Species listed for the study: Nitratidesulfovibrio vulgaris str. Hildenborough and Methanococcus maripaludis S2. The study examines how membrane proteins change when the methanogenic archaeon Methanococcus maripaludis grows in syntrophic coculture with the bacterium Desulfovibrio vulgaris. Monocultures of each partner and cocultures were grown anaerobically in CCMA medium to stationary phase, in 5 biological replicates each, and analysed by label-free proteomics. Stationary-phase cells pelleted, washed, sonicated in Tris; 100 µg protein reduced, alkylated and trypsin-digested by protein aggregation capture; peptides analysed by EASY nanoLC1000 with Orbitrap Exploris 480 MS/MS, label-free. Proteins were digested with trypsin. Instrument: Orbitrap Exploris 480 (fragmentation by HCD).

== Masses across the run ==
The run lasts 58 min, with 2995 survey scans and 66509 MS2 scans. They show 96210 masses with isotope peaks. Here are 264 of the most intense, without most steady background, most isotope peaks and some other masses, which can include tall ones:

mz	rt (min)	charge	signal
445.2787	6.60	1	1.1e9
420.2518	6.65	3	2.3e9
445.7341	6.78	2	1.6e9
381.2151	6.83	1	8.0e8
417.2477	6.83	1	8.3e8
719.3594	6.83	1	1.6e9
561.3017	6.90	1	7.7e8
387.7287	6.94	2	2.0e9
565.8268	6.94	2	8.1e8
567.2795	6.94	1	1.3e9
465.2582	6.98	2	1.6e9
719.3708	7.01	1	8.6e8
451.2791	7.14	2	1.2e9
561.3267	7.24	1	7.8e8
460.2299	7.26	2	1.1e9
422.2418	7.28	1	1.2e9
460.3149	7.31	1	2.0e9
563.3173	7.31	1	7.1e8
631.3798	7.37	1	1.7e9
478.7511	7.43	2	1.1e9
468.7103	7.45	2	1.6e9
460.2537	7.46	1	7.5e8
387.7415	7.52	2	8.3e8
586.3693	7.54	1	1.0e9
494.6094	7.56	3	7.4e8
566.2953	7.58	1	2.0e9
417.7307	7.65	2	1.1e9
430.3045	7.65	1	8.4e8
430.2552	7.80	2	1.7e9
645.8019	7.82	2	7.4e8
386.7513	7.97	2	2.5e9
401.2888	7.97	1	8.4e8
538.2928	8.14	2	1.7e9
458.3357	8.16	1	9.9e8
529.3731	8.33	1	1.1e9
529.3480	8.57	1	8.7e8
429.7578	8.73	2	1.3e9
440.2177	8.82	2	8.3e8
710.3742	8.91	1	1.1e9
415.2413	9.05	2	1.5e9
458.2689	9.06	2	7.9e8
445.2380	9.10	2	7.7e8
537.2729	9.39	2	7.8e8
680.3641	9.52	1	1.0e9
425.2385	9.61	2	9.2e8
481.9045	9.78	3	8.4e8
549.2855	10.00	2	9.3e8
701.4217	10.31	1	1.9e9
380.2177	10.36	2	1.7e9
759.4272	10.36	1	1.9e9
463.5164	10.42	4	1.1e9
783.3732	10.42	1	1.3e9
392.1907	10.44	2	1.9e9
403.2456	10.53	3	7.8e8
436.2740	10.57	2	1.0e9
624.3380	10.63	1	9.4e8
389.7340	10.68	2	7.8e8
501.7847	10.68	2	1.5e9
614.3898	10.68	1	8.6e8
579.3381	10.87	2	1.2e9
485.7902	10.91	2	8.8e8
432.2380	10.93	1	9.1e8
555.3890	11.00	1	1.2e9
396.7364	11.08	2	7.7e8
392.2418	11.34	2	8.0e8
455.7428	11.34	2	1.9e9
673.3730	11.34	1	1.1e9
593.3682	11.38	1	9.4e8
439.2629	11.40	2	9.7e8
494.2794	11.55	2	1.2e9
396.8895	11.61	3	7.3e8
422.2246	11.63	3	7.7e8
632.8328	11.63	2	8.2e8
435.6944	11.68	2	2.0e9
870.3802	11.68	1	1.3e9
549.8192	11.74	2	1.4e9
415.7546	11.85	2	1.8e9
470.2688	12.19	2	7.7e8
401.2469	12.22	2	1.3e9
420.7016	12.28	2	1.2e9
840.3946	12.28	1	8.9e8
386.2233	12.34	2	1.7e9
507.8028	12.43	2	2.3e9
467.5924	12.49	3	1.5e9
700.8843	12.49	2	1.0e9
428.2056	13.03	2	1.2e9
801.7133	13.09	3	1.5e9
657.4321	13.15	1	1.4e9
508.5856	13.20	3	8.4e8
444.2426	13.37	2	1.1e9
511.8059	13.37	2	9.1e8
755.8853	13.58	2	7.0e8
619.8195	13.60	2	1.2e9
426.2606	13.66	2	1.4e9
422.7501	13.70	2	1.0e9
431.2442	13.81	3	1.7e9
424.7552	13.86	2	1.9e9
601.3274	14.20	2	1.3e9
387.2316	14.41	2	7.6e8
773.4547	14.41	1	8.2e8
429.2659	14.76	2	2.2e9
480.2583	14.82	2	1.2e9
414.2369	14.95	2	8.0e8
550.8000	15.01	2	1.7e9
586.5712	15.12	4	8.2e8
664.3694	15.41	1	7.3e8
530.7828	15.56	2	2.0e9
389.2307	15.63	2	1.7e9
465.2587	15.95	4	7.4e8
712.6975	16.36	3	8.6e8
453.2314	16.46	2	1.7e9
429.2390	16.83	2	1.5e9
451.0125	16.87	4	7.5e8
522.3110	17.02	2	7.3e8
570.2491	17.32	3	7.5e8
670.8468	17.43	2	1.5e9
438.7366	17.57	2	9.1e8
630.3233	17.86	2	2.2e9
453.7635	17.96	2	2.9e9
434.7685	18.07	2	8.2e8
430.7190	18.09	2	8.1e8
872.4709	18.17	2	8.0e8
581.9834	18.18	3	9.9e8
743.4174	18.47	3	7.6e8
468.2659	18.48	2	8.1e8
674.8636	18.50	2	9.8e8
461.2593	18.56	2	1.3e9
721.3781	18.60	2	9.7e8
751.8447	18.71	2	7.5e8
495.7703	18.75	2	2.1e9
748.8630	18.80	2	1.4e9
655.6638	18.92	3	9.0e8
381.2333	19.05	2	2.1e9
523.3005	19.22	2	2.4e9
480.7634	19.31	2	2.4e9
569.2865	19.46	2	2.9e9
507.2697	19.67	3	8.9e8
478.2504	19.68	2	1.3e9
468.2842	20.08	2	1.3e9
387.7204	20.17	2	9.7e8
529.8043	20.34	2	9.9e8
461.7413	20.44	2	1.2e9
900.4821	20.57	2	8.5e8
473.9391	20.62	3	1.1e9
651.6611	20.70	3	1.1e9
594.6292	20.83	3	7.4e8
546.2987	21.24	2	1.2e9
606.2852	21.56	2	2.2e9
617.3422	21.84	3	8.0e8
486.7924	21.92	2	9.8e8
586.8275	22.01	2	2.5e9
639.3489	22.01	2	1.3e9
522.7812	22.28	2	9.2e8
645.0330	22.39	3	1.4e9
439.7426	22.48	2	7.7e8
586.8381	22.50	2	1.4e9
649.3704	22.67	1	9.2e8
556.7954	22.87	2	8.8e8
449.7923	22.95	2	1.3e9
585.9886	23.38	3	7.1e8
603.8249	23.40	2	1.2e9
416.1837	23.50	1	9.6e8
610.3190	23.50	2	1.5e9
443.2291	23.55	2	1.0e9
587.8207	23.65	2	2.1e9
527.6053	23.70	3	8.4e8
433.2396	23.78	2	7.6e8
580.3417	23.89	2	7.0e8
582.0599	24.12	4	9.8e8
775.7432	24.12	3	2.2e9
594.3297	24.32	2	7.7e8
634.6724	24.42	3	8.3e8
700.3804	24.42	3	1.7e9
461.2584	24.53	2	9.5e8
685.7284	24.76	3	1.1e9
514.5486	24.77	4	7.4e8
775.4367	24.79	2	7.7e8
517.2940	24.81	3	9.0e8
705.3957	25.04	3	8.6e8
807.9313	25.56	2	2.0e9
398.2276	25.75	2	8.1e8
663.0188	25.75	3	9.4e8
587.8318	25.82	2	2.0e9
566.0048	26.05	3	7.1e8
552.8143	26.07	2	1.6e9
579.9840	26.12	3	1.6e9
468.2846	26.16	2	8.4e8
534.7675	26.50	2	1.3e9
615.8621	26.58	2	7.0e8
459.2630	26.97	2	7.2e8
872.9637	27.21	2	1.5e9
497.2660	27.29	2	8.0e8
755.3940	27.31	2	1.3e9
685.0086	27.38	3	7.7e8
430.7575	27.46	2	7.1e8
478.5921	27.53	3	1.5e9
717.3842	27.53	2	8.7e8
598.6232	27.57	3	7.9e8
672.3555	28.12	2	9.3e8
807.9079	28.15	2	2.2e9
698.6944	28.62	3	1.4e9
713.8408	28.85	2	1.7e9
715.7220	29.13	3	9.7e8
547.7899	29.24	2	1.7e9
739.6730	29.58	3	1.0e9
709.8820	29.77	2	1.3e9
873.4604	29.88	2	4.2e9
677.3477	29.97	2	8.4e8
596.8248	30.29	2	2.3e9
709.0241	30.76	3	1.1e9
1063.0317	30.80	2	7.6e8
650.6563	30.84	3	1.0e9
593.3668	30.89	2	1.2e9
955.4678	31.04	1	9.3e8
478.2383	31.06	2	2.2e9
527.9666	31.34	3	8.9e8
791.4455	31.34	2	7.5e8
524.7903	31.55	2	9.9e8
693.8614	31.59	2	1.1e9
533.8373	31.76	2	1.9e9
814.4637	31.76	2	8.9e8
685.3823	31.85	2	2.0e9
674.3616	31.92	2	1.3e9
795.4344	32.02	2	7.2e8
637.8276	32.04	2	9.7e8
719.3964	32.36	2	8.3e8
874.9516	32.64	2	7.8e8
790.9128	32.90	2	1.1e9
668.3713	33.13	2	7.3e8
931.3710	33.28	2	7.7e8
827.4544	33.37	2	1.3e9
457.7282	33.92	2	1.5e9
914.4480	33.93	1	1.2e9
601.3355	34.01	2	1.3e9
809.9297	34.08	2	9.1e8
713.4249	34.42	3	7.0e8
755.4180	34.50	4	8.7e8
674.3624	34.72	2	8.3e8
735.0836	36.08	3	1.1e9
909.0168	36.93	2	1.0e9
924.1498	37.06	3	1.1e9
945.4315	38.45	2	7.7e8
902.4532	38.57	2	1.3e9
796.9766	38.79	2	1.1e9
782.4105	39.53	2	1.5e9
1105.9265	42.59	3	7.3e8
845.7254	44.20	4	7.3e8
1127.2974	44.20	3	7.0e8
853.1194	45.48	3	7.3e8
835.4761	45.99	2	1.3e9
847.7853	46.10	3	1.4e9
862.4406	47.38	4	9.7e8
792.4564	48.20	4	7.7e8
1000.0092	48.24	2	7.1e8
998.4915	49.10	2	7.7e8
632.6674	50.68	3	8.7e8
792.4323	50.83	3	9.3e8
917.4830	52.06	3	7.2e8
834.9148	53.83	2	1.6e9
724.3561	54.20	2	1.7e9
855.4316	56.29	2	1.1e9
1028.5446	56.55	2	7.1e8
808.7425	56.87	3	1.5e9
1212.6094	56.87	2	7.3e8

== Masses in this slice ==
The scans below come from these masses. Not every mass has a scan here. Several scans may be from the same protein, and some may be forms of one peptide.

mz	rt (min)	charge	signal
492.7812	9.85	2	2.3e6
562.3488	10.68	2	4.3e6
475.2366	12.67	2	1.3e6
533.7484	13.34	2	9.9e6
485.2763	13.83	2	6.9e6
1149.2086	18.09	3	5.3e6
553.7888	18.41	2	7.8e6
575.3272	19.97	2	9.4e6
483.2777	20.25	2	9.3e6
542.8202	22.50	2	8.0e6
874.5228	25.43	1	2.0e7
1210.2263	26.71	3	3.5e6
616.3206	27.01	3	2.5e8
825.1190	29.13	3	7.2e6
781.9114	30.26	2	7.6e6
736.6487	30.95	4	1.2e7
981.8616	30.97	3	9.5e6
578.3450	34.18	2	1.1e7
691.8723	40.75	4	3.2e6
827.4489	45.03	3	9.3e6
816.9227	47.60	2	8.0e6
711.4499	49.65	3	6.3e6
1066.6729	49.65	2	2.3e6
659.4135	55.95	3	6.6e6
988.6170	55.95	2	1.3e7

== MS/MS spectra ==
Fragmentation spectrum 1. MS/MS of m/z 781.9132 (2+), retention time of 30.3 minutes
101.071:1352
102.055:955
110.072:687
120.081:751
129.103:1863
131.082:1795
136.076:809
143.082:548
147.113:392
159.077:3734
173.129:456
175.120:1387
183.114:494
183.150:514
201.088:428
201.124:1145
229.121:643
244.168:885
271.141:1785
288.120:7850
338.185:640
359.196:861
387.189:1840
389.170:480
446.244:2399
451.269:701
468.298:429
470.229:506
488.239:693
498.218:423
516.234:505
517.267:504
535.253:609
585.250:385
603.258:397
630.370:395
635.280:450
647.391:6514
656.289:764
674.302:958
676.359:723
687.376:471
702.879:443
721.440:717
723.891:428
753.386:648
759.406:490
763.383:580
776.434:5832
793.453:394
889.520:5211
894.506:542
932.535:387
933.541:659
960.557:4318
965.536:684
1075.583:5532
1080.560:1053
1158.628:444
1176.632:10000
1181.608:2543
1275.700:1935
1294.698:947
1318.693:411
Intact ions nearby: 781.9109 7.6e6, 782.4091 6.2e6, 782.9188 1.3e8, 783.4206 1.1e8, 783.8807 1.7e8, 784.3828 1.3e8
Peak identities:
m/z 175.120: y1 +R
m/z 338.185: y2 +Y
m/z 451.269: y3 +L
m/z 647.391: y5 +PV
m/z 776.434: y6 +E
m/z 889.520: y7 +I
m/z 960.557: y8 +A
m/z 1075.583: y9 +D
m/z 1176.632: y10 +T
m/z 1275.700: y11 +V
m/z 702.879: y12 2+ +E
m/z 159.077: b2 +SA
m/z 288.120: b3 +E
m/z 387.189: b4 +V
m/z 488.239: b5 +T
m/z 674.302: b7 +DA
m/z 630.370: y5-NH3
m/z 759.406: y6-NH3
m/z 1158.628: y10-H2O
m/z 470.229: b5-H2O
m/z 585.250: b6-H2O
m/z 656.289: b7-H2O
m/z 131.082: a2
m/z 359.196: a4
m/z 173.129: int. VT-CO
m/z 183.114: int. VT-H2O
m/z 201.088: int. AE
m/z 201.124: int. VT
m/z 229.121: int. EV
m/z 102.055: immonium E
m/z 136.076: immonium Y
Possible sequences:
1) SAEVTDAIEPVLYR (almost certain, 99%)

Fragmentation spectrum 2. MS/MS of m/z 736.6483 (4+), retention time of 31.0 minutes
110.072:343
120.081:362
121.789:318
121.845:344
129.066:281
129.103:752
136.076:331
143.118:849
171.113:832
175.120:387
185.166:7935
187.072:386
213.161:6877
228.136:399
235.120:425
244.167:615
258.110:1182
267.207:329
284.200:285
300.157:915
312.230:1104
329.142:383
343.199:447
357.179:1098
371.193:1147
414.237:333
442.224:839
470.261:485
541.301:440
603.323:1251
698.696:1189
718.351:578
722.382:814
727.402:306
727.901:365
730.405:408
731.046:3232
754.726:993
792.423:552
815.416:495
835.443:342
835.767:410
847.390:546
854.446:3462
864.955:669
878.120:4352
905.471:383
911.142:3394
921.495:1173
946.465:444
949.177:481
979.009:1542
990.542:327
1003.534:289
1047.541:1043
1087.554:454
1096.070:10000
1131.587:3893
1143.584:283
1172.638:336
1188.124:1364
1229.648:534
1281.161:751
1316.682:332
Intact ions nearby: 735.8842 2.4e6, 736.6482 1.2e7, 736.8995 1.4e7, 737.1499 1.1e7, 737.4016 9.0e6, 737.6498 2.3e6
Peak identities:
m/z 175.120: y1 +R
m/z 603.323: y5
m/z 718.351: y6 +D
m/z 847.390: y7 +E
m/z 946.465: y8 +V
m/z 1172.638: y10 +LL
m/z 722.382: y12 2+ +RD
m/z 815.416: y14 2+ +AD
m/z 864.955: y15 2+ +V
m/z 921.495: y16 2+ +I
m/z 979.009: y17 2+ +D
m/z 1047.541: y18 2+ +H
m/z 698.696: y18 3+
m/z 1096.070: y19 2+ +P
m/z 731.046: y19 3+
m/z 1131.587: y20 2+ +A
m/z 754.726: y20 3+
m/z 1188.124: y21 2+ +I
m/z 792.423: y21 3+
m/z 835.443: y22 3+ +E
m/z 1281.161: y23 2+ +G
m/z 854.446: y23 3+
m/z 1316.682: y24 2+ +A
m/z 878.120: y24 3+
m/z 911.142: y25 3+ +V
m/z 213.161: b2 +VL
m/z 312.230: b3 +V
m/z 1087.554: y19-NH3 2+
m/z 990.542: b19-H2O 2+
m/z 185.166: a2
m/z 129.066: int. AG
m/z 143.118: int. VA-CO
m/z 171.113: int. VA
m/z 187.072: int. GE
m/z 228.136: int. VAG
m/z 235.120: int. PH
m/z 258.110: int. AGE
m/z 284.200: int. LVA
m/z 300.157: int. GEI
m/z 357.179: int. VAGE
m/z 371.193: int. AGEI
m/z 110.072: immonium H
Possible sequences:
1) VLVAGEIAPHDIVADRDLLVEDQQATR (almost certain, 99%)

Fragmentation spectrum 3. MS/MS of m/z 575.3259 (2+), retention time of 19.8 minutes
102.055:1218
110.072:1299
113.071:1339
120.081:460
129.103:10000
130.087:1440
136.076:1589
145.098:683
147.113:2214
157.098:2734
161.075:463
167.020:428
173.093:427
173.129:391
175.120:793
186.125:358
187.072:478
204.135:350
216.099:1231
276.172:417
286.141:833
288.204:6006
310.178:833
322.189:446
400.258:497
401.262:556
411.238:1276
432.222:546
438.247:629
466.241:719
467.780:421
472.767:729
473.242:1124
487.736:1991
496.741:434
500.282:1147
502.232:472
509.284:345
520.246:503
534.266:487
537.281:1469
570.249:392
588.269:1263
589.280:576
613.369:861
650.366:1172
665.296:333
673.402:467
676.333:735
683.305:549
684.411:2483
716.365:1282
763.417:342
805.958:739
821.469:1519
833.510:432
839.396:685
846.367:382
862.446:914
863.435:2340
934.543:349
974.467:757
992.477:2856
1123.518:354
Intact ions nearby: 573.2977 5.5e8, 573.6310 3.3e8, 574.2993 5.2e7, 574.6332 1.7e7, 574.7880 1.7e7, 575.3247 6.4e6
Peak identities:
m/z 175.120: y1 +R
m/z 288.204: y2 +I
m/z 500.282: y4 +PD
m/z 613.369: y5 +I
m/z 684.411: y6 +A
m/z 821.469: y7 +H
m/z 411.238: y7 2+
m/z 934.543: y8 +L
m/z 467.780: y8 2+
m/z 216.099: b2 +TN
m/z 466.241: b4 +LH
m/z 537.281: b5 +A
m/z 650.366: b6 +I
m/z 862.446: b8 +PD
m/z 438.247: a4
m/z 509.284: a5
m/z 322.189: int. LHA
m/z 110.072: immonium H
Possible sequences:
1) TNLHAIPDIR (almost certain, 99%)

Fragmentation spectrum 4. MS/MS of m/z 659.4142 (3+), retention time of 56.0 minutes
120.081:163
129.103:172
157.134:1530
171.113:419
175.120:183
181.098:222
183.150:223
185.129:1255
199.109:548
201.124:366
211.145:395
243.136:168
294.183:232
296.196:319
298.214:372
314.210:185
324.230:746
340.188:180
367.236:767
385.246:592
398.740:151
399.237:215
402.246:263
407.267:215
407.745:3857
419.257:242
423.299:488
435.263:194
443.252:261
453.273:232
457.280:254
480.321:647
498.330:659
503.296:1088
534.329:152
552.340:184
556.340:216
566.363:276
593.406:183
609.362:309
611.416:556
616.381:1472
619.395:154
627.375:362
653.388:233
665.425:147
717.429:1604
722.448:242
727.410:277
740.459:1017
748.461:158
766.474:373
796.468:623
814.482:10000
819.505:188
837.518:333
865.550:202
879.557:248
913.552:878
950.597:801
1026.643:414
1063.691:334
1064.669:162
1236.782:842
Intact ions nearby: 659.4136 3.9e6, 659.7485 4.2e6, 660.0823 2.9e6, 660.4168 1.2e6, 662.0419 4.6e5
Peak identities:
m/z 175.120: y1 +R
m/z 402.246: y3 +LN
m/z 503.296: y4 +T
m/z 616.381: y5 +L
m/z 717.429: y6 +T
m/z 814.482: y7 +P
m/z 407.745: y7 2+
m/z 913.552: y8 +V
m/z 457.280: y8 2+
m/z 1026.643: y9 +L
m/z 1236.782: y11 +PL
m/z 185.129: b2 +AI
m/z 298.214: b3 +L
m/z 385.246: b4 +S
m/z 498.330: b5 +L
m/z 611.416: b6 +I
m/z 740.459: b7 +E
m/z 837.518: b8 +P
m/z 950.597: b9 +L
m/z 1063.691: b10 +L
m/z 796.468: y7-H2O
m/z 398.740: y7-H2O 2+
m/z 367.236: b4-H2O
m/z 480.321: b5-H2O
m/z 593.406: b6-H2O
m/z 722.448: b7-H2O
m/z 819.505: b8-H2O
m/z 157.134: a2
m/z 171.113: int. PT-CO
m/z 181.098: int. PT-H2O
m/z 183.150: int. PL-CO
m/z 199.109: int. PT
m/z 201.124: int. LS
m/z 211.145: int. PL
m/z 243.136: int. IE
m/z 296.196: int. ILS-H2O
m/z 314.210: int. ILS
m/z 324.230: int. PLL
m/z 340.188: int. IEP
m/z 423.299: int. PLLV
m/z 443.252: int. SLIE
m/z 453.273: int. LIEP
Possible sequences:
1) AILSLIEPLLVPTLTLNR (almost certain, 99%)

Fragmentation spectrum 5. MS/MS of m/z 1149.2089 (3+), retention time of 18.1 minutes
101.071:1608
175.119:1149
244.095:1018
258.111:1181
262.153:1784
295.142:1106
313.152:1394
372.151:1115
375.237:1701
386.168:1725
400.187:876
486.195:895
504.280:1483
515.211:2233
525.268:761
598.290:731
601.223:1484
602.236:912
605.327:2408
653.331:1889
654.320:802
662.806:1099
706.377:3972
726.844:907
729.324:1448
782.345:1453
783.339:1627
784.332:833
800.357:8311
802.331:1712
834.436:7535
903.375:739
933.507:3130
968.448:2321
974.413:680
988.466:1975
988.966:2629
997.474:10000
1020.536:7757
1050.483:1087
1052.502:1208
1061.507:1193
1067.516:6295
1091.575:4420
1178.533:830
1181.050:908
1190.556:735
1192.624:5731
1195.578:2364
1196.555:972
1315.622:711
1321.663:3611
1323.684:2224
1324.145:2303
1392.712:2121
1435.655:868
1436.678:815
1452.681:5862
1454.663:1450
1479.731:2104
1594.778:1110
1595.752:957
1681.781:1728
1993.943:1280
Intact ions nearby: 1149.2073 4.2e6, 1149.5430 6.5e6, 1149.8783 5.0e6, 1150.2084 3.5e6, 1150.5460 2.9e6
Peak identities:
m/z 175.119: y1 +R
m/z 262.153: y2 +S
m/z 375.237: y3 +L
m/z 504.280: y4 +E
m/z 605.327: y5 +T
m/z 706.377: y6 +T
m/z 834.436: y7 +Q
m/z 933.507: y8 +V
m/z 1020.536: y9 +S
m/z 1091.575: y10 +A
m/z 1192.624: y11 +T
m/z 1321.663: y12 +E
m/z 1392.712: y13 +A
m/z 1479.731: y14 +S
m/z 1594.778: y15 +D
m/z 1681.781: y16 +S
m/z 1993.943: y19 +PSQ
m/z 997.474: y19 2+
m/z 1061.507: y20 2+ +Q
m/z 244.095: b2 +NE
m/z 372.151: b3 +Q
m/z 486.195: b4 +N
m/z 601.223: b5 +D
m/z 729.324: b6 +K
m/z 800.357: b7 +A
m/z 968.448: b9 +PA
m/z 1067.516: b10 +V
m/z 1195.578: b11 +Q
m/z 598.290: b11 2+
m/z 662.806: b12 2+ +E
m/z 1452.681: b13 +Q
m/z 726.844: b13 2+
m/z 988.466: y19-H2O 2+
m/z 988.966: y19-NH3 2+
m/z 1052.502: y20-H2O 2+
m/z 1181.050: y22-H2O 2+
m/z 782.345: b7-H2O
m/z 783.339: b7-NH3
m/z 1050.483: b10-NH3
m/z 1435.655: b13-NH3
m/z 258.111: int. EQ
m/z 295.142: int. QPS-H2O
m/z 313.152: int. QPS
m/z 386.168: int. QEQ
m/z 400.187: int. PSQS
m/z 515.211: int. PSQSD
m/z 525.268: int. PAVQE
m/z 653.331: int. PAVQEQ
m/z 101.071: immonium Q
Possible sequences:
1) NEQNDKAPAVQEQPSQSDSAETASVQTTELSR (almost certain, 99%)

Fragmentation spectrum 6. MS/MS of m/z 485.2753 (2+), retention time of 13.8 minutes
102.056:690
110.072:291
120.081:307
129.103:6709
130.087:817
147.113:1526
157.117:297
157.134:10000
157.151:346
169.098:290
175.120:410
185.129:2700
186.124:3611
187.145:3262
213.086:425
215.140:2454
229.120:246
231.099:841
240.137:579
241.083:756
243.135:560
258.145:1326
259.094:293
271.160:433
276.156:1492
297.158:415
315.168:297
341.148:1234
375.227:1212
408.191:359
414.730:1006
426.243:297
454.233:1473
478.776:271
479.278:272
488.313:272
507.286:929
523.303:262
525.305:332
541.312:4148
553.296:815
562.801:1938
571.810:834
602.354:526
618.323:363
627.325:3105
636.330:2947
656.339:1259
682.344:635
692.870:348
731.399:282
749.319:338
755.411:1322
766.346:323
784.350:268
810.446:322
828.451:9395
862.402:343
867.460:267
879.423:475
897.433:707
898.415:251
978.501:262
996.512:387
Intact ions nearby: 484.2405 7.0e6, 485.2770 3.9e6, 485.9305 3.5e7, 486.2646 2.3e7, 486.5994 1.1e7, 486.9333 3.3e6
Peak identities:
m/z 175.120: y1 +R
m/z 541.312: y5
m/z 271.160: y5 2+
m/z 656.339: y6 +D
m/z 755.411: y7 +V
m/z 215.140: b2 +TL
m/z 426.243: y4-H2O
m/z 523.303: y5-H2O
m/z 187.145: a2
Possible sequences:
1) TLVDPTPAR (almost certain, 99%)
Likely also present: ALEEGKPENIVEK, 3+, precursor 485.93. Ions: y1 147.113, b2 185.129, y2 276.156, y3 375.227, y4 488.313, y5 602.354, y6 731.399, y7 828.451

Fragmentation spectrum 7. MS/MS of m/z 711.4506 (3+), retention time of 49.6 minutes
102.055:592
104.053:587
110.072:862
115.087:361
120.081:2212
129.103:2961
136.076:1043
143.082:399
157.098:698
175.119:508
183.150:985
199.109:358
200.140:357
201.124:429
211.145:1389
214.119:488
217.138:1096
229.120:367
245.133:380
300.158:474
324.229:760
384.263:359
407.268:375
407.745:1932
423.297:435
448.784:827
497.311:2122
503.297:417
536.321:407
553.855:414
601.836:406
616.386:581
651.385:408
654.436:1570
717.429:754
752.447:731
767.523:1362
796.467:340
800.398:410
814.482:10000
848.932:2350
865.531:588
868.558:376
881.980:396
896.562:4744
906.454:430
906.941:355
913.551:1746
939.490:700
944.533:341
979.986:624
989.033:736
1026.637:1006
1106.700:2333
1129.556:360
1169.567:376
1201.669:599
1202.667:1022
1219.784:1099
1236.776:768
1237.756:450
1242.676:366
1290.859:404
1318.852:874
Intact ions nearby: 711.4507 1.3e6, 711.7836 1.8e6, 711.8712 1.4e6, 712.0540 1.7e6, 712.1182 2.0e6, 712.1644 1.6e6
Against scan 4, the neutral mass is about 156.11 Da heavier. The peaks in common include scan 4's y4, y5, y6, y7, y7 2+, y8, y9 and y11. Moved by the same mass: scan 4's b5 to 654.436 (b6 here), b6 to 767.523 (b7 here), b7 to 896.562 (b8 here), b9 to 1106.700 (b10 here), b10 to 1219.784 (b11 here).
Peak identities:
m/z 175.119: y1 +R
m/z 503.297: y4 +TLN
m/z 616.386: y5 +L
m/z 717.429: y6 +T
m/z 814.482: y7 +P
m/z 407.745: y7 2+
m/z 913.551: y8 +V
m/z 1026.637: y9 +L
m/z 1236.776: y11 +PL
m/z 654.436: b6
m/z 767.523: b7 +I
m/z 384.263: b7 2+
m/z 896.562: b8 +E
m/z 448.784: b8 2+
m/z 497.311: b9 2+ +P
m/z 1106.700: b10 +L
m/z 553.855: b10 2+
m/z 1219.784: b11 +L
m/z 1318.852: b12 +V
m/z 796.467: y7-H2O
m/z 1290.859: a12
m/z 183.150: int. PL-CO
m/z 199.109: int. PT
m/z 201.124: int. LS
m/z 211.145: int. PL
m/z 324.229: int. PLL
m/z 423.297: int. PLLV
m/z 102.055: immonium E
Possible sequences:
1) RAILSLIEPLLVPTLTLNR (almost certain, 99%)

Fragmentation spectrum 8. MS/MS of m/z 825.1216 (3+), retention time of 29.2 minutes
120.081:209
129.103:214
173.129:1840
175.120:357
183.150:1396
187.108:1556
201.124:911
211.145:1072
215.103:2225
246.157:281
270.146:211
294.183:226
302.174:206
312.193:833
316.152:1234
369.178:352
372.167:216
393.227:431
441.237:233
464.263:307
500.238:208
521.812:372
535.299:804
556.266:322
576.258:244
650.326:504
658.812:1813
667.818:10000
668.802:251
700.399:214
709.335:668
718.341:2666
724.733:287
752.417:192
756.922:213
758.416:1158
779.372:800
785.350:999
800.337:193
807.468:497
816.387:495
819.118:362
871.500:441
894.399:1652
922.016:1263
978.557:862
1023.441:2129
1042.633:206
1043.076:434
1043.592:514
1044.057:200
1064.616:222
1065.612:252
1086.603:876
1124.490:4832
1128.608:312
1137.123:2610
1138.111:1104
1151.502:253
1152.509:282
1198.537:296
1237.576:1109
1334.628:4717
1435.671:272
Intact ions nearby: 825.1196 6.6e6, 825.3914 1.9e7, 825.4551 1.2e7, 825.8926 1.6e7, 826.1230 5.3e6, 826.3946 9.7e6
Peak identities:
m/z 175.120: y1 +R
m/z 1042.633: y9
m/z 521.812: y9 2+
m/z 700.399: y12 2+ +KND
m/z 807.468: y14 2+ +TL
m/z 871.500: y15 2+ +Q
m/z 922.016: y16 2+ +T
m/z 978.557: y17 2+ +L
m/z 1043.076: y18 2+ +E
m/z 1086.603: y19 2+ +S
m/z 724.733: y19 3+
m/z 1137.123: y20 2+ +T
m/z 758.416: y20 3+
m/z 201.124: b2 +TV
m/z 302.174: b3 +T
m/z 1128.608: y20-NH3 2+
m/z 500.238: b5-H2O
m/z 173.129: a2
m/z 819.118: precursor-H2O 3+
Possible sequences:
1) TVTSELTQTLKNDGQLQLATRR (almost certain, 99%)
Likely also present: DVTPLTEDEDAAFAR, 2+, precursor 825.39. Ions: b2 215.103, y2 246.157, b3 316.152, y3 393.227, y4 464.263, y5 535.299, y6 650.326, y7 779.372, y8 894.399, y9 1023.441, y10 1124.490, y11 1237.576, y12 1334.628, y13 1435.671

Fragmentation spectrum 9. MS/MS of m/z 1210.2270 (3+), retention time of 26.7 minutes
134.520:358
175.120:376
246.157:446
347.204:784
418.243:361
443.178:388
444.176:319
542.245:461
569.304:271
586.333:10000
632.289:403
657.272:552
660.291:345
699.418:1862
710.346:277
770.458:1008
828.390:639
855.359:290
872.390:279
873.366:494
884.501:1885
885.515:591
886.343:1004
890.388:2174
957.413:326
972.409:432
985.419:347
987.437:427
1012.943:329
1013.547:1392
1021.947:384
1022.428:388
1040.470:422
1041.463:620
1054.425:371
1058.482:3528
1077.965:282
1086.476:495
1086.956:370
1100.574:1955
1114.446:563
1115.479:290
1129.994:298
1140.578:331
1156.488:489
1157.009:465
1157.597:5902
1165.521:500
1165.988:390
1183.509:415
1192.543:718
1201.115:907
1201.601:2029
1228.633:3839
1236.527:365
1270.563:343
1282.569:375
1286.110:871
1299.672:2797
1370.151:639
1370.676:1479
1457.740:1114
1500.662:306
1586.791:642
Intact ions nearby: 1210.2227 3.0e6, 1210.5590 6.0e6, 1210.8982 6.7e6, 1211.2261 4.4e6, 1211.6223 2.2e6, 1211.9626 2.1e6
Peak identities:
m/z 175.120: y1 +R
m/z 246.157: y2 +A
m/z 347.204: y3 +T
m/z 418.243: y4 +A
m/z 586.333: y6 +PA
m/z 699.418: y7 +L
m/z 770.458: y8 +A
m/z 884.501: y9 +N
m/z 1013.547: y10 +E
m/z 1100.574: y11 +S
m/z 1157.597: y12 +G
m/z 1228.633: y13 +A
m/z 1299.672: y14 +A
m/z 1457.740: y16 +SA
m/z 1586.791: y17 +E
m/z 1286.110: y26 2+
m/z 1370.151: y28 2+ +PA
m/z 632.289: b6
m/z 890.388: b9 +SGN
m/z 987.437: b10 +P
m/z 1058.482: b11 +A
m/z 1270.563: b13 +PD
m/z 1500.662: b15 +TE
m/z 972.409: b19 2+
m/z 1021.947: b20 2+ +V
m/z 1086.476: b21 2+ +E
m/z 1129.994: b22 2+ +S
m/z 1165.521: b23 2+ +A
m/z 1236.527: b25 2+ +AA
m/z 569.304: y6-NH3
m/z 1140.578: y12-NH3
m/z 872.390: b9-H2O
m/z 873.366: b9-NH3
m/z 1040.470: b11-H2O
m/z 1041.463: b11-NH3
m/z 1012.943: b20-H2O 2+
m/z 1077.965: b21-NH3 2+
m/z 1156.488: b23-H2O 2+
m/z 443.178: int. PDTE
m/z 444.176: int. VDND
m/z 542.245: int. PDTEV
m/z 657.272: int. PDTEVD
Possible sequences:
1) TEGKTDSGNPAPDTEVDNDVESAAAGSENALPAATAR (almost certain, 99%)

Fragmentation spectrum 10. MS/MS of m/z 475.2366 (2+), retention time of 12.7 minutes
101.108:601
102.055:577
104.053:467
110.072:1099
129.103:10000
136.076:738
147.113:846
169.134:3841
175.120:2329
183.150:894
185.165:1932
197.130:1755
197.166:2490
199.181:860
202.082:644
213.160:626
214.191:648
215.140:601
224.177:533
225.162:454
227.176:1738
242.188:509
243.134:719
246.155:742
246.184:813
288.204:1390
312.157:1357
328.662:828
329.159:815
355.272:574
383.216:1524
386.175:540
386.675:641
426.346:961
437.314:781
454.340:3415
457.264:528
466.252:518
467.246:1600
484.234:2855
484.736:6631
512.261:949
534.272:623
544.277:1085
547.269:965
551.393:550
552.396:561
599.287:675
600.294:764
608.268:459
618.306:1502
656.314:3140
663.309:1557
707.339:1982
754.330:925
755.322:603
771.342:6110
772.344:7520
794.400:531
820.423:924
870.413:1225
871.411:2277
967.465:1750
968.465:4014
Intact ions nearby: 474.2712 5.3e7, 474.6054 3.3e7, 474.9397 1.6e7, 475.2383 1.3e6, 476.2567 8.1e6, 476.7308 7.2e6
Peak identities:
m/z 147.113: y1 +K
m/z 544.277: y5
m/z 707.339: y6 +Y
m/z 243.134: b2 +IE
m/z 129.103: y1-H2O
m/z 215.140: a2
m/z 101.108: immonium K
m/z 102.055: immonium E
m/z 136.076: immonium Y
Possible sequences:
1) IEYPDANK (about even, 40%)
Likely also present: KILVPVDGSEHAR, 3+, precursor 474.27. Ions: y1 175.120, b2 242.188, y2 246.155, b3 355.272, y3 383.216, b4 454.340, y4 512.261, b5 551.393, y5 599.287, y6 656.314, y7 771.342, y9 967.465

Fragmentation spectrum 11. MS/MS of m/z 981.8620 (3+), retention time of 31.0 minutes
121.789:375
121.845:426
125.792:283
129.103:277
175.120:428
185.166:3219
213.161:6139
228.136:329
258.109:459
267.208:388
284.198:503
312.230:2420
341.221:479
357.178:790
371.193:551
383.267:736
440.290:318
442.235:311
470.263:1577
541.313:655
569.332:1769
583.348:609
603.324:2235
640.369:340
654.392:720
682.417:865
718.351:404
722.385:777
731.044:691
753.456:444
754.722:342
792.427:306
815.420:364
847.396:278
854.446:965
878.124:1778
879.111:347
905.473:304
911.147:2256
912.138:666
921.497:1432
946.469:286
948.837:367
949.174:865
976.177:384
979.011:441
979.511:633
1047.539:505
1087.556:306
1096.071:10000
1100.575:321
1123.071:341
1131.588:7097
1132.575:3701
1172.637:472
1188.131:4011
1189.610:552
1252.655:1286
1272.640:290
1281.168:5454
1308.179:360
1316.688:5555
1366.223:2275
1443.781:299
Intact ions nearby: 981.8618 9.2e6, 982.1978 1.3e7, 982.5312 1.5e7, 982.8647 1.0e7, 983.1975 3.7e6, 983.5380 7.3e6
The same neutral mass as scan 2, in a different charge state and at about the same time. Recurring here: that scan's y18 2+, y19 2+, y20 2+, y21 2+, y23 2+, y24 2+, y24 3+ and y25 3+.
Peak identities:
m/z 175.120: y1 +R
m/z 603.324: y5
m/z 718.351: y6 +D
m/z 847.396: y7 +E
m/z 946.469: y8 +V
m/z 1172.637: y10 +LL
m/z 1443.781: y12 +RD
m/z 722.385: y12 2+
m/z 815.420: y14 2+ +AD
m/z 921.497: y16 2+ +IV
m/z 979.011: y17 2+ +D
m/z 1047.539: y18 2+ +H
m/z 1096.071: y19 2+ +P
m/z 1131.588: y20 2+ +A
m/z 1188.131: y21 2+ +I
m/z 1252.655: y22 2+ +E
m/z 1281.168: y23 2+ +G
m/z 1316.688: y24 2+ +A
m/z 878.124: y24 3+
m/z 1366.223: y25 2+ +V
m/z 911.147: y25 3+
m/z 948.837: y26 3+ +L
m/z 213.161: b2 +VL
m/z 312.230: b3 +V
m/z 383.267: b4 +A
m/z 440.290: b5 +G
m/z 569.332: b6 +E
m/z 682.417: b7 +I
m/z 753.456: b8 +A
m/z 1087.556: y19-NH3 2+
m/z 1123.071: y20-NH3 2+
m/z 1272.640: y23-NH3 2+
m/z 1308.179: y24-NH3 2+
m/z 185.166: a2
m/z 976.177: precursor-NH3 3+
m/z 228.136: int. VAG
m/z 258.109: int. AGE
m/z 284.198: int. LVA
m/z 341.221: int. LVAG
m/z 357.178: int. VAGE
m/z 371.193: int. AGEI
m/z 949.174: y26 3+ isotope
m/z 979.511: y17 2+ isotope
Possible sequences:
1) VLVAGEIAPHDIVADRDLLVEDQQATR (almost certain, 99%)

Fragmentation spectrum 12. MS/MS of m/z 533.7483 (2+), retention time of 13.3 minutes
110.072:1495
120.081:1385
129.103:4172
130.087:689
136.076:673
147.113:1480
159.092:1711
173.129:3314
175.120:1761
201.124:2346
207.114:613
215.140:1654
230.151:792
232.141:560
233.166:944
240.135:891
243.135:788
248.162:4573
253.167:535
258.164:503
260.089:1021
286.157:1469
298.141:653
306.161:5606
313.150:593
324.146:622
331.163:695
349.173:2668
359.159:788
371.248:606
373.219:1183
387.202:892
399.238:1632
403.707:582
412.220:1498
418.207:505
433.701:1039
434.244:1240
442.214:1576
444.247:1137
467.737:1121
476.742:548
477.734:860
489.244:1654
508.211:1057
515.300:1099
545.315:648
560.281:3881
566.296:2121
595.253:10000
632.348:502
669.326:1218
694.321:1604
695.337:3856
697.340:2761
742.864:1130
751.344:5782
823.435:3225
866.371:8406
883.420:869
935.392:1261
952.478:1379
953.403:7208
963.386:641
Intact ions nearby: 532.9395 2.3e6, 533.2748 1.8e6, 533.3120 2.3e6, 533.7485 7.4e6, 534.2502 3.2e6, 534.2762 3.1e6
Peak identities:
m/z 175.120: y1 +R
m/z 306.161: y2 +M
m/z 595.253: y5 +SSD
m/z 694.321: y6 +V
m/z 751.344: y7 +G
m/z 866.371: y8 +D
m/z 953.403: y9 +S
m/z 201.124: b2 +LS
m/z 935.392: y9-H2O
m/z 298.141: b3-H2O
m/z 173.129: a2
m/z 260.089: int. SDG
m/z 331.163: int. GVSS
m/z 359.159: int. SDGV
Possible sequences:
1) LSDGVSSDMR (almost certain, 99%)

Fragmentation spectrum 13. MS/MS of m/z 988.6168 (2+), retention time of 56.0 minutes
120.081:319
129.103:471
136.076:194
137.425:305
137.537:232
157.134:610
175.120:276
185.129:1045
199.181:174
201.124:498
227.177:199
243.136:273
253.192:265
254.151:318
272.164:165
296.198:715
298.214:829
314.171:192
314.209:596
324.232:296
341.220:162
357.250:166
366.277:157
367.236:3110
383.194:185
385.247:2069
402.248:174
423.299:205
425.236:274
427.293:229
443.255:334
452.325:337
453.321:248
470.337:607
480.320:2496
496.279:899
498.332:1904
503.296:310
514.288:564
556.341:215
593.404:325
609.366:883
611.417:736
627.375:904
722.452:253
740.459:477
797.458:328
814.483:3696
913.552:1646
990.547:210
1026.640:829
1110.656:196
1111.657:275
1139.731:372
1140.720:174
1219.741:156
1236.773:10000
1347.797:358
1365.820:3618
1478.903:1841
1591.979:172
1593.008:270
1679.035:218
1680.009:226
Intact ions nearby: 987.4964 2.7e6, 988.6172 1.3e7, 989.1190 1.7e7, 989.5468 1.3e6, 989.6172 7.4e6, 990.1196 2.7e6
Same neutral mass as scan 4, in a different charge state and at about the same time. The peaks in common include scan 4's b7, y1, y3, y4, y7, y8, y9 and y11.
Peak identities:
m/z 175.120: y1 +R
m/z 402.248: y3 +LN
m/z 503.296: y4 +T
m/z 814.483: y7 +PTL
m/z 913.552: y8 +V
m/z 1026.640: y9 +L
m/z 1139.731: y10 +L
m/z 1236.773: y11 +P
m/z 1365.820: y12 +E
m/z 1478.903: y13 +I
m/z 1591.979: y14 +L
m/z 185.129: b2 +AI
m/z 298.214: b3 +L
m/z 385.247: b4 +S
m/z 498.332: b5 +L
m/z 611.417: b6 +I
m/z 740.459: b7 +E
m/z 797.458: y7-NH3
m/z 1219.741: y11-NH3
m/z 1347.797: y12-H2O
m/z 367.236: b4-H2O
m/z 480.320: b5-H2O
m/z 593.404: b6-H2O
m/z 722.452: b7-H2O
m/z 157.134: a2
m/z 357.250: a4
m/z 470.337: a5
m/z 199.181: int. IL-CO
m/z 201.124: int. LS
m/z 227.177: int. IL
m/z 243.136: int. IE
m/z 296.198: int. ILS-H2O
m/z 314.209: int. ILS
m/z 324.232: int. PLL
m/z 423.299: int. PLLV
m/z 427.293: int. ILSL
m/z 443.255: int. SLIE
Possible sequences:
1) AILSLIEPLLVPTLTLNR (almost certain, 99%)

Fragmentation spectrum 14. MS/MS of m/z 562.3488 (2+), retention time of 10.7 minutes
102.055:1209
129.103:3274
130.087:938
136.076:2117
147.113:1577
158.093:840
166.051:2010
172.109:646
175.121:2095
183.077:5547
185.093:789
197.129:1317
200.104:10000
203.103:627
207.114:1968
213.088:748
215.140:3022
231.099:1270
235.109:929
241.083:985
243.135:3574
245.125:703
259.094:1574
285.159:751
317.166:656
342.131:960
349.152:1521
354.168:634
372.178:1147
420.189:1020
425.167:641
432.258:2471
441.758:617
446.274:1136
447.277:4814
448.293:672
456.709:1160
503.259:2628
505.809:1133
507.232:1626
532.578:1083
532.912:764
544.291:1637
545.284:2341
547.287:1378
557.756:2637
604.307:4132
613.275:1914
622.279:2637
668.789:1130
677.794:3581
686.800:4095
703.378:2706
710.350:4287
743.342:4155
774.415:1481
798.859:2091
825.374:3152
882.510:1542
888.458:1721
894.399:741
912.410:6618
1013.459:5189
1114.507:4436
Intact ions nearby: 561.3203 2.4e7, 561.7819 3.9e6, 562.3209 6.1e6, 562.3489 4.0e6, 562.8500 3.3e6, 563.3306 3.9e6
Peak identities:
m/z 147.113: y1 +K
m/z 882.510: y8
m/z 441.758: y8 2+
m/z 505.809: y9 2+ +K
m/z 129.103: y1-H2O
m/z 130.087: y1-NH3
Possible sequences:
1) IKGHIDTIVK (about even, 45%)
Likely also present: AYNAVTPSSGR, 2+, precursor 561.78. Ions: y1 175.121, b2 235.109, b3 349.152, b4 420.189, y5 503.259, y6 604.307, y7 703.378, y8 774.415, y9 888.458

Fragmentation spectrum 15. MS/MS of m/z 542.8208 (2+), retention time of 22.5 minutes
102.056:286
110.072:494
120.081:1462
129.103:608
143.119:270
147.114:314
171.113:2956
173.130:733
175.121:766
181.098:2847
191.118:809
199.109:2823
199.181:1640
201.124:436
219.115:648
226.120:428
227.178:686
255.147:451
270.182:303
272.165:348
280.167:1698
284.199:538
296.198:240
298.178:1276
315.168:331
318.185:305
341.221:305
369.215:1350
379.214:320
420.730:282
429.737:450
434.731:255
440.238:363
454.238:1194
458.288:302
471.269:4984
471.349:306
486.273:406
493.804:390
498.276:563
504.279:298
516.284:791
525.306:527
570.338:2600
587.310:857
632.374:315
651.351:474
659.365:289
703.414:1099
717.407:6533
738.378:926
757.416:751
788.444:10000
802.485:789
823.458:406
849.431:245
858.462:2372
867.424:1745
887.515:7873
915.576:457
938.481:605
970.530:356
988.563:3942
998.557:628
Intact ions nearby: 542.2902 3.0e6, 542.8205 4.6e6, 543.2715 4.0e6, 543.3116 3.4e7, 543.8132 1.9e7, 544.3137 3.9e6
Peak identities:
m/z 175.121: y1 +R
m/z 440.238: y3 +HQ
m/z 587.310: y4 +F
m/z 757.416: y6 +GI
m/z 379.214: y6 2+
m/z 858.462: y7 +T
m/z 429.737: y7 2+
m/z 486.273: y8 2+ +L
m/z 227.178: b2 +IL
m/z 420.730: y7-H2O 2+
m/z 199.181: a2
m/z 110.072: immonium H
m/z 120.081: immonium F
Possible sequences:
1) ILTGIFHQR (highly likely, 90%)

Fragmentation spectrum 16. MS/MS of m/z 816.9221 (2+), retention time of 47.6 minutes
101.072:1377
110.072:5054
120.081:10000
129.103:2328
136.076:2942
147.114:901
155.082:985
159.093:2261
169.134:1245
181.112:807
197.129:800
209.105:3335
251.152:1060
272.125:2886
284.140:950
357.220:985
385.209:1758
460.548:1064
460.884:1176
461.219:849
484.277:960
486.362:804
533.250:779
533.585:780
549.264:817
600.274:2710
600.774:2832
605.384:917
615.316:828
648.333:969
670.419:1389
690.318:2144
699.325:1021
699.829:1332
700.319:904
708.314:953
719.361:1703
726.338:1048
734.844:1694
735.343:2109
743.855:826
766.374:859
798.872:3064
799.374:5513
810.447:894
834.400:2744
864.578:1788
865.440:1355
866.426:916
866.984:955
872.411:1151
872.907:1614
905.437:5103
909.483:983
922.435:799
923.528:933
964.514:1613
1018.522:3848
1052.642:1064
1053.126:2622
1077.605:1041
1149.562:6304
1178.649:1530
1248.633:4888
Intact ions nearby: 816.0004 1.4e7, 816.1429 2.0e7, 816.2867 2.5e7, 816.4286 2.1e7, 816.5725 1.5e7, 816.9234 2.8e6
Peak identities:
m/z 549.264: y5
m/z 648.333: y6 +V
m/z 834.400: y8 +DA
m/z 905.437: y9 +A
m/z 1018.522: y10 +L
m/z 1149.562: y11 +M
m/z 1248.633: y12 +V
m/z 272.125: b3 +EAA
m/z 385.209: b4 +I
m/z 484.277: b5 +V
m/z 615.316: b6 +M
Possible sequences:
1) EAAIVMLADAVEASSR (almost certain, 98%)

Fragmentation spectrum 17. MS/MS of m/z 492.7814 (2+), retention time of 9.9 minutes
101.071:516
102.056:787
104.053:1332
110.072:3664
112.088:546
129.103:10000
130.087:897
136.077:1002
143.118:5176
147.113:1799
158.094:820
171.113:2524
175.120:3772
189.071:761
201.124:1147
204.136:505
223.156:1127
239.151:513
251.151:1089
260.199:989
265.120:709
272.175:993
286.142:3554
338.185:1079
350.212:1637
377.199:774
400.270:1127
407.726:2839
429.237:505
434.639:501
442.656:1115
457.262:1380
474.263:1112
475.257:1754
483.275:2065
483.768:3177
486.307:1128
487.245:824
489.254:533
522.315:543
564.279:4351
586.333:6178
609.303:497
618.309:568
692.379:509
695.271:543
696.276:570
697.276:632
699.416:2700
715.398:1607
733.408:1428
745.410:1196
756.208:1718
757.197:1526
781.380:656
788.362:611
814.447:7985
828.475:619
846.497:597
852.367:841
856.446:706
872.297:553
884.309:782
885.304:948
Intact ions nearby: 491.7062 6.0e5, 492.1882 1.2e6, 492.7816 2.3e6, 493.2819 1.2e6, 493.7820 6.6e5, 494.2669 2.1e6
Peak identities:
m/z 175.120: y1 +R
m/z 272.175: y2 +P
m/z 400.270: y3 +K
m/z 586.333: y5 +GE
m/z 699.416: y6 +L
m/z 350.212: y6 2+
m/z 814.447: y7 +D
m/z 407.726: y7 2+
m/z 457.262: y8 2+ +V
m/z 171.113: b2 +AV
m/z 286.142: b3 +D
m/z 158.094: y1-NH3
m/z 143.118: a2
m/z 483.768: precursor-H2O 2+
m/z 102.056: immonium E
m/z 112.088: immonium R-NH3
Possible sequences:
1) AVDLGEKPR (almost certain, 99%)

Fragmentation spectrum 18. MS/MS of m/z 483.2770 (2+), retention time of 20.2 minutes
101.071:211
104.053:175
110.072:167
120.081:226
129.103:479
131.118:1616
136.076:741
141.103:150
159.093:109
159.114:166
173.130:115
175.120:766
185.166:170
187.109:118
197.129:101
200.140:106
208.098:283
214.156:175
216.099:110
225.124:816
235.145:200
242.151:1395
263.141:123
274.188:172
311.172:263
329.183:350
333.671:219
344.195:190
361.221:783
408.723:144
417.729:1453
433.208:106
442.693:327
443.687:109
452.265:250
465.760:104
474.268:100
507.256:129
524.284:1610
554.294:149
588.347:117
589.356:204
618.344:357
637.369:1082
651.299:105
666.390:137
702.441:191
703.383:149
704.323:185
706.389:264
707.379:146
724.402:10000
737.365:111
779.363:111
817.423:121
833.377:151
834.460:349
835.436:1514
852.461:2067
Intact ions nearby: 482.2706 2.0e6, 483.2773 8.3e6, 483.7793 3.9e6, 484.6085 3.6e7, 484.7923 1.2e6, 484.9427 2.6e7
Peak identities:
m/z 175.120: y1 +R
m/z 274.188: y2 +V
m/z 361.221: y3 +S
m/z 524.284: y4 +Y
m/z 637.369: y5 +L
m/z 724.402: y6 +S
m/z 852.461: y7 +Q
m/z 242.151: b2 +IQ
m/z 329.183: b3 +S
m/z 344.195: y3-NH3
m/z 507.256: y4-NH3
m/z 706.389: y6-H2O
m/z 707.379: y6-NH3
m/z 835.436: y7-NH3
m/z 417.729: y7-H2O 2+
m/z 225.124: b2-NH3
m/z 311.172: b3-H2O
m/z 214.156: a2
m/z 474.268: precursor-H2O 2+
m/z 159.114: int. SV-CO
m/z 187.109: int. SV
m/z 216.099: int. QS
m/z 101.071: immonium Q
m/z 136.076: immonium Y
Possible sequences:
1) IQSLYSVR (almost certain, 99%)

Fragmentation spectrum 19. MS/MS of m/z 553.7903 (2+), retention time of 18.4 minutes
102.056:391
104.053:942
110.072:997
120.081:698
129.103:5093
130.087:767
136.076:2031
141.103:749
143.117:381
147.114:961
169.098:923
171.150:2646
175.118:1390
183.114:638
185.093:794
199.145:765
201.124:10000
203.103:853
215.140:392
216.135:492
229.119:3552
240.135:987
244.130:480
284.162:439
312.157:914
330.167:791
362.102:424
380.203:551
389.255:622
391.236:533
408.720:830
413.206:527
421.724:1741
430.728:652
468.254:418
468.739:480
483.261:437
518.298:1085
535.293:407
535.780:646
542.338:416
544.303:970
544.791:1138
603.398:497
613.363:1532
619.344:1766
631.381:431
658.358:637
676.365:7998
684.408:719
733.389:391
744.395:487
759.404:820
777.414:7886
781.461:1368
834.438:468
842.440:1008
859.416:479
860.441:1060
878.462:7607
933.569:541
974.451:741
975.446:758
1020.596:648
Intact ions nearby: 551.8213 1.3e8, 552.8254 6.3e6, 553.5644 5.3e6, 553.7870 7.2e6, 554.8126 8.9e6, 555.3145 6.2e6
Peak identities:
m/z 175.118: y1 +R
m/z 389.255: y3 +TL
m/z 518.298: y4 +E
m/z 619.344: y5 +T
m/z 676.365: y6 +G
m/z 777.414: y7 +T
m/z 878.462: y8 +T
m/z 229.119: b2 +DL
m/z 330.167: b3 +T
m/z 658.358: y6-H2O
m/z 759.404: y7-H2O
m/z 380.203: y7-H2O 2+
m/z 430.728: y8-H2O 2+
m/z 312.157: b3-H2O
m/z 413.206: b4-H2O
m/z 201.124: a2
m/z 185.093: int. TT-H2O
m/z 203.103: int. TT
m/z 215.140: int. LT
m/z 102.056: immonium E
Possible sequences:
1) DLTTGTETLR (almost certain, 99%)

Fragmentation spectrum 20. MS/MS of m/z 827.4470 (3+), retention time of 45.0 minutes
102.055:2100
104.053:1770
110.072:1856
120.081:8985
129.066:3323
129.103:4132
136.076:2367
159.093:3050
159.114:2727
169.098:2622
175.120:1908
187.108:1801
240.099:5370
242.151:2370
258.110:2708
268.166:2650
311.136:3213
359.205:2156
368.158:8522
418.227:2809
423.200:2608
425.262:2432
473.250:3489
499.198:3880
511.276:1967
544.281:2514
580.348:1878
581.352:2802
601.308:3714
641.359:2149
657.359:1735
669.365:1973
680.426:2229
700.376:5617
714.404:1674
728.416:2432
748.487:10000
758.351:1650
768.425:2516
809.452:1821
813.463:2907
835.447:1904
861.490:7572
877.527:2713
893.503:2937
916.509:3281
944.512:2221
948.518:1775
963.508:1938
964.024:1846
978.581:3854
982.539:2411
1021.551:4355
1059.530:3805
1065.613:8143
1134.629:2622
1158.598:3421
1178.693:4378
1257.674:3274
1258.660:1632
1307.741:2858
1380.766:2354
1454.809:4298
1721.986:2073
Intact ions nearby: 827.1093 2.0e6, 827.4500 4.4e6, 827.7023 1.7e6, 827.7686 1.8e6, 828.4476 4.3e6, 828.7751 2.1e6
Peak identities:
m/z 175.120: y1 +R
m/z 425.262: y3 +HL
m/z 748.487: y6 +PLL
m/z 877.527: y7 +E
m/z 978.581: y8 +T
m/z 1065.613: y9 +S
m/z 1178.693: y10 +L
m/z 1307.741: y11 +E
m/z 1454.809: y12 +F
m/z 1721.986: y15 +PAV
m/z 861.490: y15 2+
m/z 258.110: b2 +EQ
m/z 758.351: b7
m/z 768.425: y13-H2O 2+
m/z 916.509: y16-H2O 2+
m/z 240.099: b2-H2O
m/z 311.136: b3-H2O
m/z 368.158: b4-H2O
m/z 499.198: b5-H2O
m/z 102.055: a1
m/z 129.066: int. AG
m/z 169.098: int. PA
m/z 242.151: int. LQ
m/z 268.166: int. PAV
m/z 544.281: int. PAVFE
m/z 104.053: immonium M
m/z 110.072: immonium H
m/z 120.081: immonium F
Possible sequences:
1) EQAGMLQPAVFELSTEPLLHLR with an M+1 precursor (almost certain, 98%)

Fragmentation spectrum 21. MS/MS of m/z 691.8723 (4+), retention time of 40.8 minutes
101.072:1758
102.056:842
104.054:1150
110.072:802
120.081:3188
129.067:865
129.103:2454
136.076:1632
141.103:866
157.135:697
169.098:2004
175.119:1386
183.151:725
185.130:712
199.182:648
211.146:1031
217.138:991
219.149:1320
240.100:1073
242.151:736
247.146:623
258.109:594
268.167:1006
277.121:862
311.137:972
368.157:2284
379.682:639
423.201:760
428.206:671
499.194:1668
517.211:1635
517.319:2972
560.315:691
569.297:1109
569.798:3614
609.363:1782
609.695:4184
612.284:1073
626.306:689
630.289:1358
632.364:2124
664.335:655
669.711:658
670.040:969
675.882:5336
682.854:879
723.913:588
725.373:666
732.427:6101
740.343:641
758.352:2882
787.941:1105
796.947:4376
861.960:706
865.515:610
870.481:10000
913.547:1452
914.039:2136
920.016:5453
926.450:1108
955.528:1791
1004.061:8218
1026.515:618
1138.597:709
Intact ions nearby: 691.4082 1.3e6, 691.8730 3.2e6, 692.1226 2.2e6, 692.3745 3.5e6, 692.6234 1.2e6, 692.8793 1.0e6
Peak identities:
m/z 175.119: y1 +R
m/z 517.319: y8 2+
m/z 632.364: y10 2+ +TE
m/z 675.882: y11 2+ +S
m/z 732.427: y12 2+ +L
m/z 796.947: y13 2+ +E
m/z 870.481: y14 2+ +F
m/z 920.016: y15 2+ +V
m/z 955.528: y16 2+ +A
m/z 1004.061: y17 2+ +P
m/z 669.711: y17 3+
m/z 258.109: b2 +EQ
m/z 517.211: b5 +AGM
m/z 630.289: b6 +L
m/z 758.352: b7 +Q
m/z 926.450: b9 +PA
m/z 723.913: y12-NH3 2+
m/z 787.941: y13-H2O 2+
m/z 861.960: y14-NH3 2+
m/z 240.100: b2-H2O
m/z 311.137: b3-H2O
m/z 368.157: b4-H2O
m/z 499.194: b5-H2O
m/z 612.284: b6-H2O
m/z 740.343: b7-H2O
m/z 102.056: a1
m/z 129.067: int. AG
m/z 141.103: int. PA-CO
m/z 169.098: int. PA
m/z 183.151: int. PL-CO
m/z 211.146: int. PL
m/z 219.149: int. VF-CO
m/z 242.151: int. LQ
m/z 247.146: int. VF
m/z 268.167: int. PAV
m/z 277.121: int. FE
m/z 101.072: immonium Q
m/z 104.054: immonium M
m/z 110.072: immonium H
m/z 120.081: immonium F
m/z 670.040: y17 3+ isotope
Possible sequences:
1) EQAGMLQPAVFELSTEPLLHLRER (almost certain, 99%)

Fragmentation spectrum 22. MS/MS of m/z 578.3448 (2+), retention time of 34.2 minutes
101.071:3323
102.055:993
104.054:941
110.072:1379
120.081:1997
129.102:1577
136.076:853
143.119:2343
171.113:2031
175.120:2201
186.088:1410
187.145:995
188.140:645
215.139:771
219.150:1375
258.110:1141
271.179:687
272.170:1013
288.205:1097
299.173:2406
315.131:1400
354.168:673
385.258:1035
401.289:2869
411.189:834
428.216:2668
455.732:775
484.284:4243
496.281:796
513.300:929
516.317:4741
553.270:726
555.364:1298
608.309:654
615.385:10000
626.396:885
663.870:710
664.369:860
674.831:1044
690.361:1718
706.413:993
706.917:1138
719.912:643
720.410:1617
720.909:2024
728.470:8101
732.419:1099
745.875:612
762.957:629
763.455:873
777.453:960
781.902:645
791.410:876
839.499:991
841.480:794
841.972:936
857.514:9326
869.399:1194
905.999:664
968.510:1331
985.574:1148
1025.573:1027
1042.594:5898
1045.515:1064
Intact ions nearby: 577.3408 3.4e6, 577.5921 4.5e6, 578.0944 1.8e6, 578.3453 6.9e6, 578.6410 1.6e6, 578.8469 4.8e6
Peak identities:
m/z 175.120: y1 +R
m/z 288.205: y2 +L
m/z 401.289: y3 +I
m/z 516.317: y4 +D
m/z 615.385: y5 +V
m/z 728.470: y6 +I
m/z 857.514: y7 +E
m/z 985.574: y8 +Q
m/z 1042.594: y9 +G
m/z 171.113: b2 +LG
m/z 299.173: b3 +Q
m/z 428.216: b4 +E
m/z 839.499: y7-H2O
m/z 484.284: y8-H2O 2+
m/z 1025.573: y9-NH3
m/z 411.189: b4-NH3
m/z 143.119: a2
m/z 271.179: a3
m/z 186.088: int. GQ
m/z 258.110: int. QE
m/z 315.131: int. GQE
m/z 101.071: immonium Q
m/z 102.055: immonium E
Possible sequences:
1) LGQEIVDILR (almost certain, 99%)

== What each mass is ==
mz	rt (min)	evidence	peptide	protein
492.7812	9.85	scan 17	AVDLGEKPR	HDIG domain protein (Q72AV8)
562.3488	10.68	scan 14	IKGHIDTIVK (only a guess)	HDIG domain protein (Q72AV8), if the peptide is right
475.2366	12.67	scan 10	IEYPDANK (only a guess)	HDIG domain protein (Q72AV8), if the peptide is right
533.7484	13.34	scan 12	LSDGVSSDMR	HDIG domain protein (Q72AV8)
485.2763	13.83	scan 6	TLVDPTPAR	HDIG domain protein (Q72AV8)
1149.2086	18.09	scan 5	NEQNDKAPAVQEQPSQSDSAETASVQTTELSR	HDIG domain protein (Q72AV8)
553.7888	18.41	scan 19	DLTTGTETLR	HDIG domain protein (Q72AV8)
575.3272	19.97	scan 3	TNLHAIPDIR	HDIG domain protein (Q72AV8)
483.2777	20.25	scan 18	IQSLYSVR	HDIG domain protein (Q72AV8)
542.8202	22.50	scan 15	ILTGIFHQR	HDIG domain protein (Q72AV8)
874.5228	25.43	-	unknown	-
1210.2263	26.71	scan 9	TEGKTDSGNPAPDTEVDNDVESAAAGSENALPAATAR	HDIG domain protein (Q72AV8)
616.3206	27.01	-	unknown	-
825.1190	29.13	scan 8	TVTSELTQTLKNDGQLQLATRR	HDIG domain protein (Q72AV8)
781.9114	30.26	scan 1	SAEVTDAIEPVLYR	HDIG domain protein (Q72AV8)
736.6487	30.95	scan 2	VLVAGEIAPHDIVADRDLLVEDQQATR	HDIG domain protein (Q72AV8)
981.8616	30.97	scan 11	VLVAGEIAPHDIVADRDLLVEDQQATR	HDIG domain protein (Q72AV8)
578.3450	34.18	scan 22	LGQEIVDILR	HDIG domain protein (Q72AV8)
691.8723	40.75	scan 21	EQAGMLQPAVFELSTEPLLHLRER	HDIG domain protein (Q72AV8)
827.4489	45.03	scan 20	EQAGMLQPAVFELSTEPLLHLR with an M+1 precursor	HDIG domain protein (Q72AV8)
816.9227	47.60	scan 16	EAAIVMLADAVEASSR	HDIG domain protein (Q72AV8)
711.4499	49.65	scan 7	RAILSLIEPLLVPTLTLNR	HDIG domain protein (Q72AV8)
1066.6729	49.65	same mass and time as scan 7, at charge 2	RAILSLIEPLLVPTLTLNR	HDIG domain protein (Q72AV8)
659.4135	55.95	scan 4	AILSLIEPLLVPTLTLNR	HDIG domain protein (Q72AV8)
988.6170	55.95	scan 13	AILSLIEPLLVPTLTLNR	HDIG domain protein (Q72AV8)

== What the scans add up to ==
- Scans 1, 2, 3, 4, 5, 6, 7, 8, 9, 11, 12, 13, 15, 16, 17, 18, 19, 20, 21 and 22: 18 peptides of HDIG domain protein (DVU_1882, Q72AV8, Nitratidesulfovibrio vulgaris). These scans cover residues 7-33, 37-60, 120-129, 142-201, 208-221, 243-250, 559-568, 583-591, 606-630, 668-676, 690-721 and 742-778 of its 786 residues. Scans 10 and 14 may belong here too.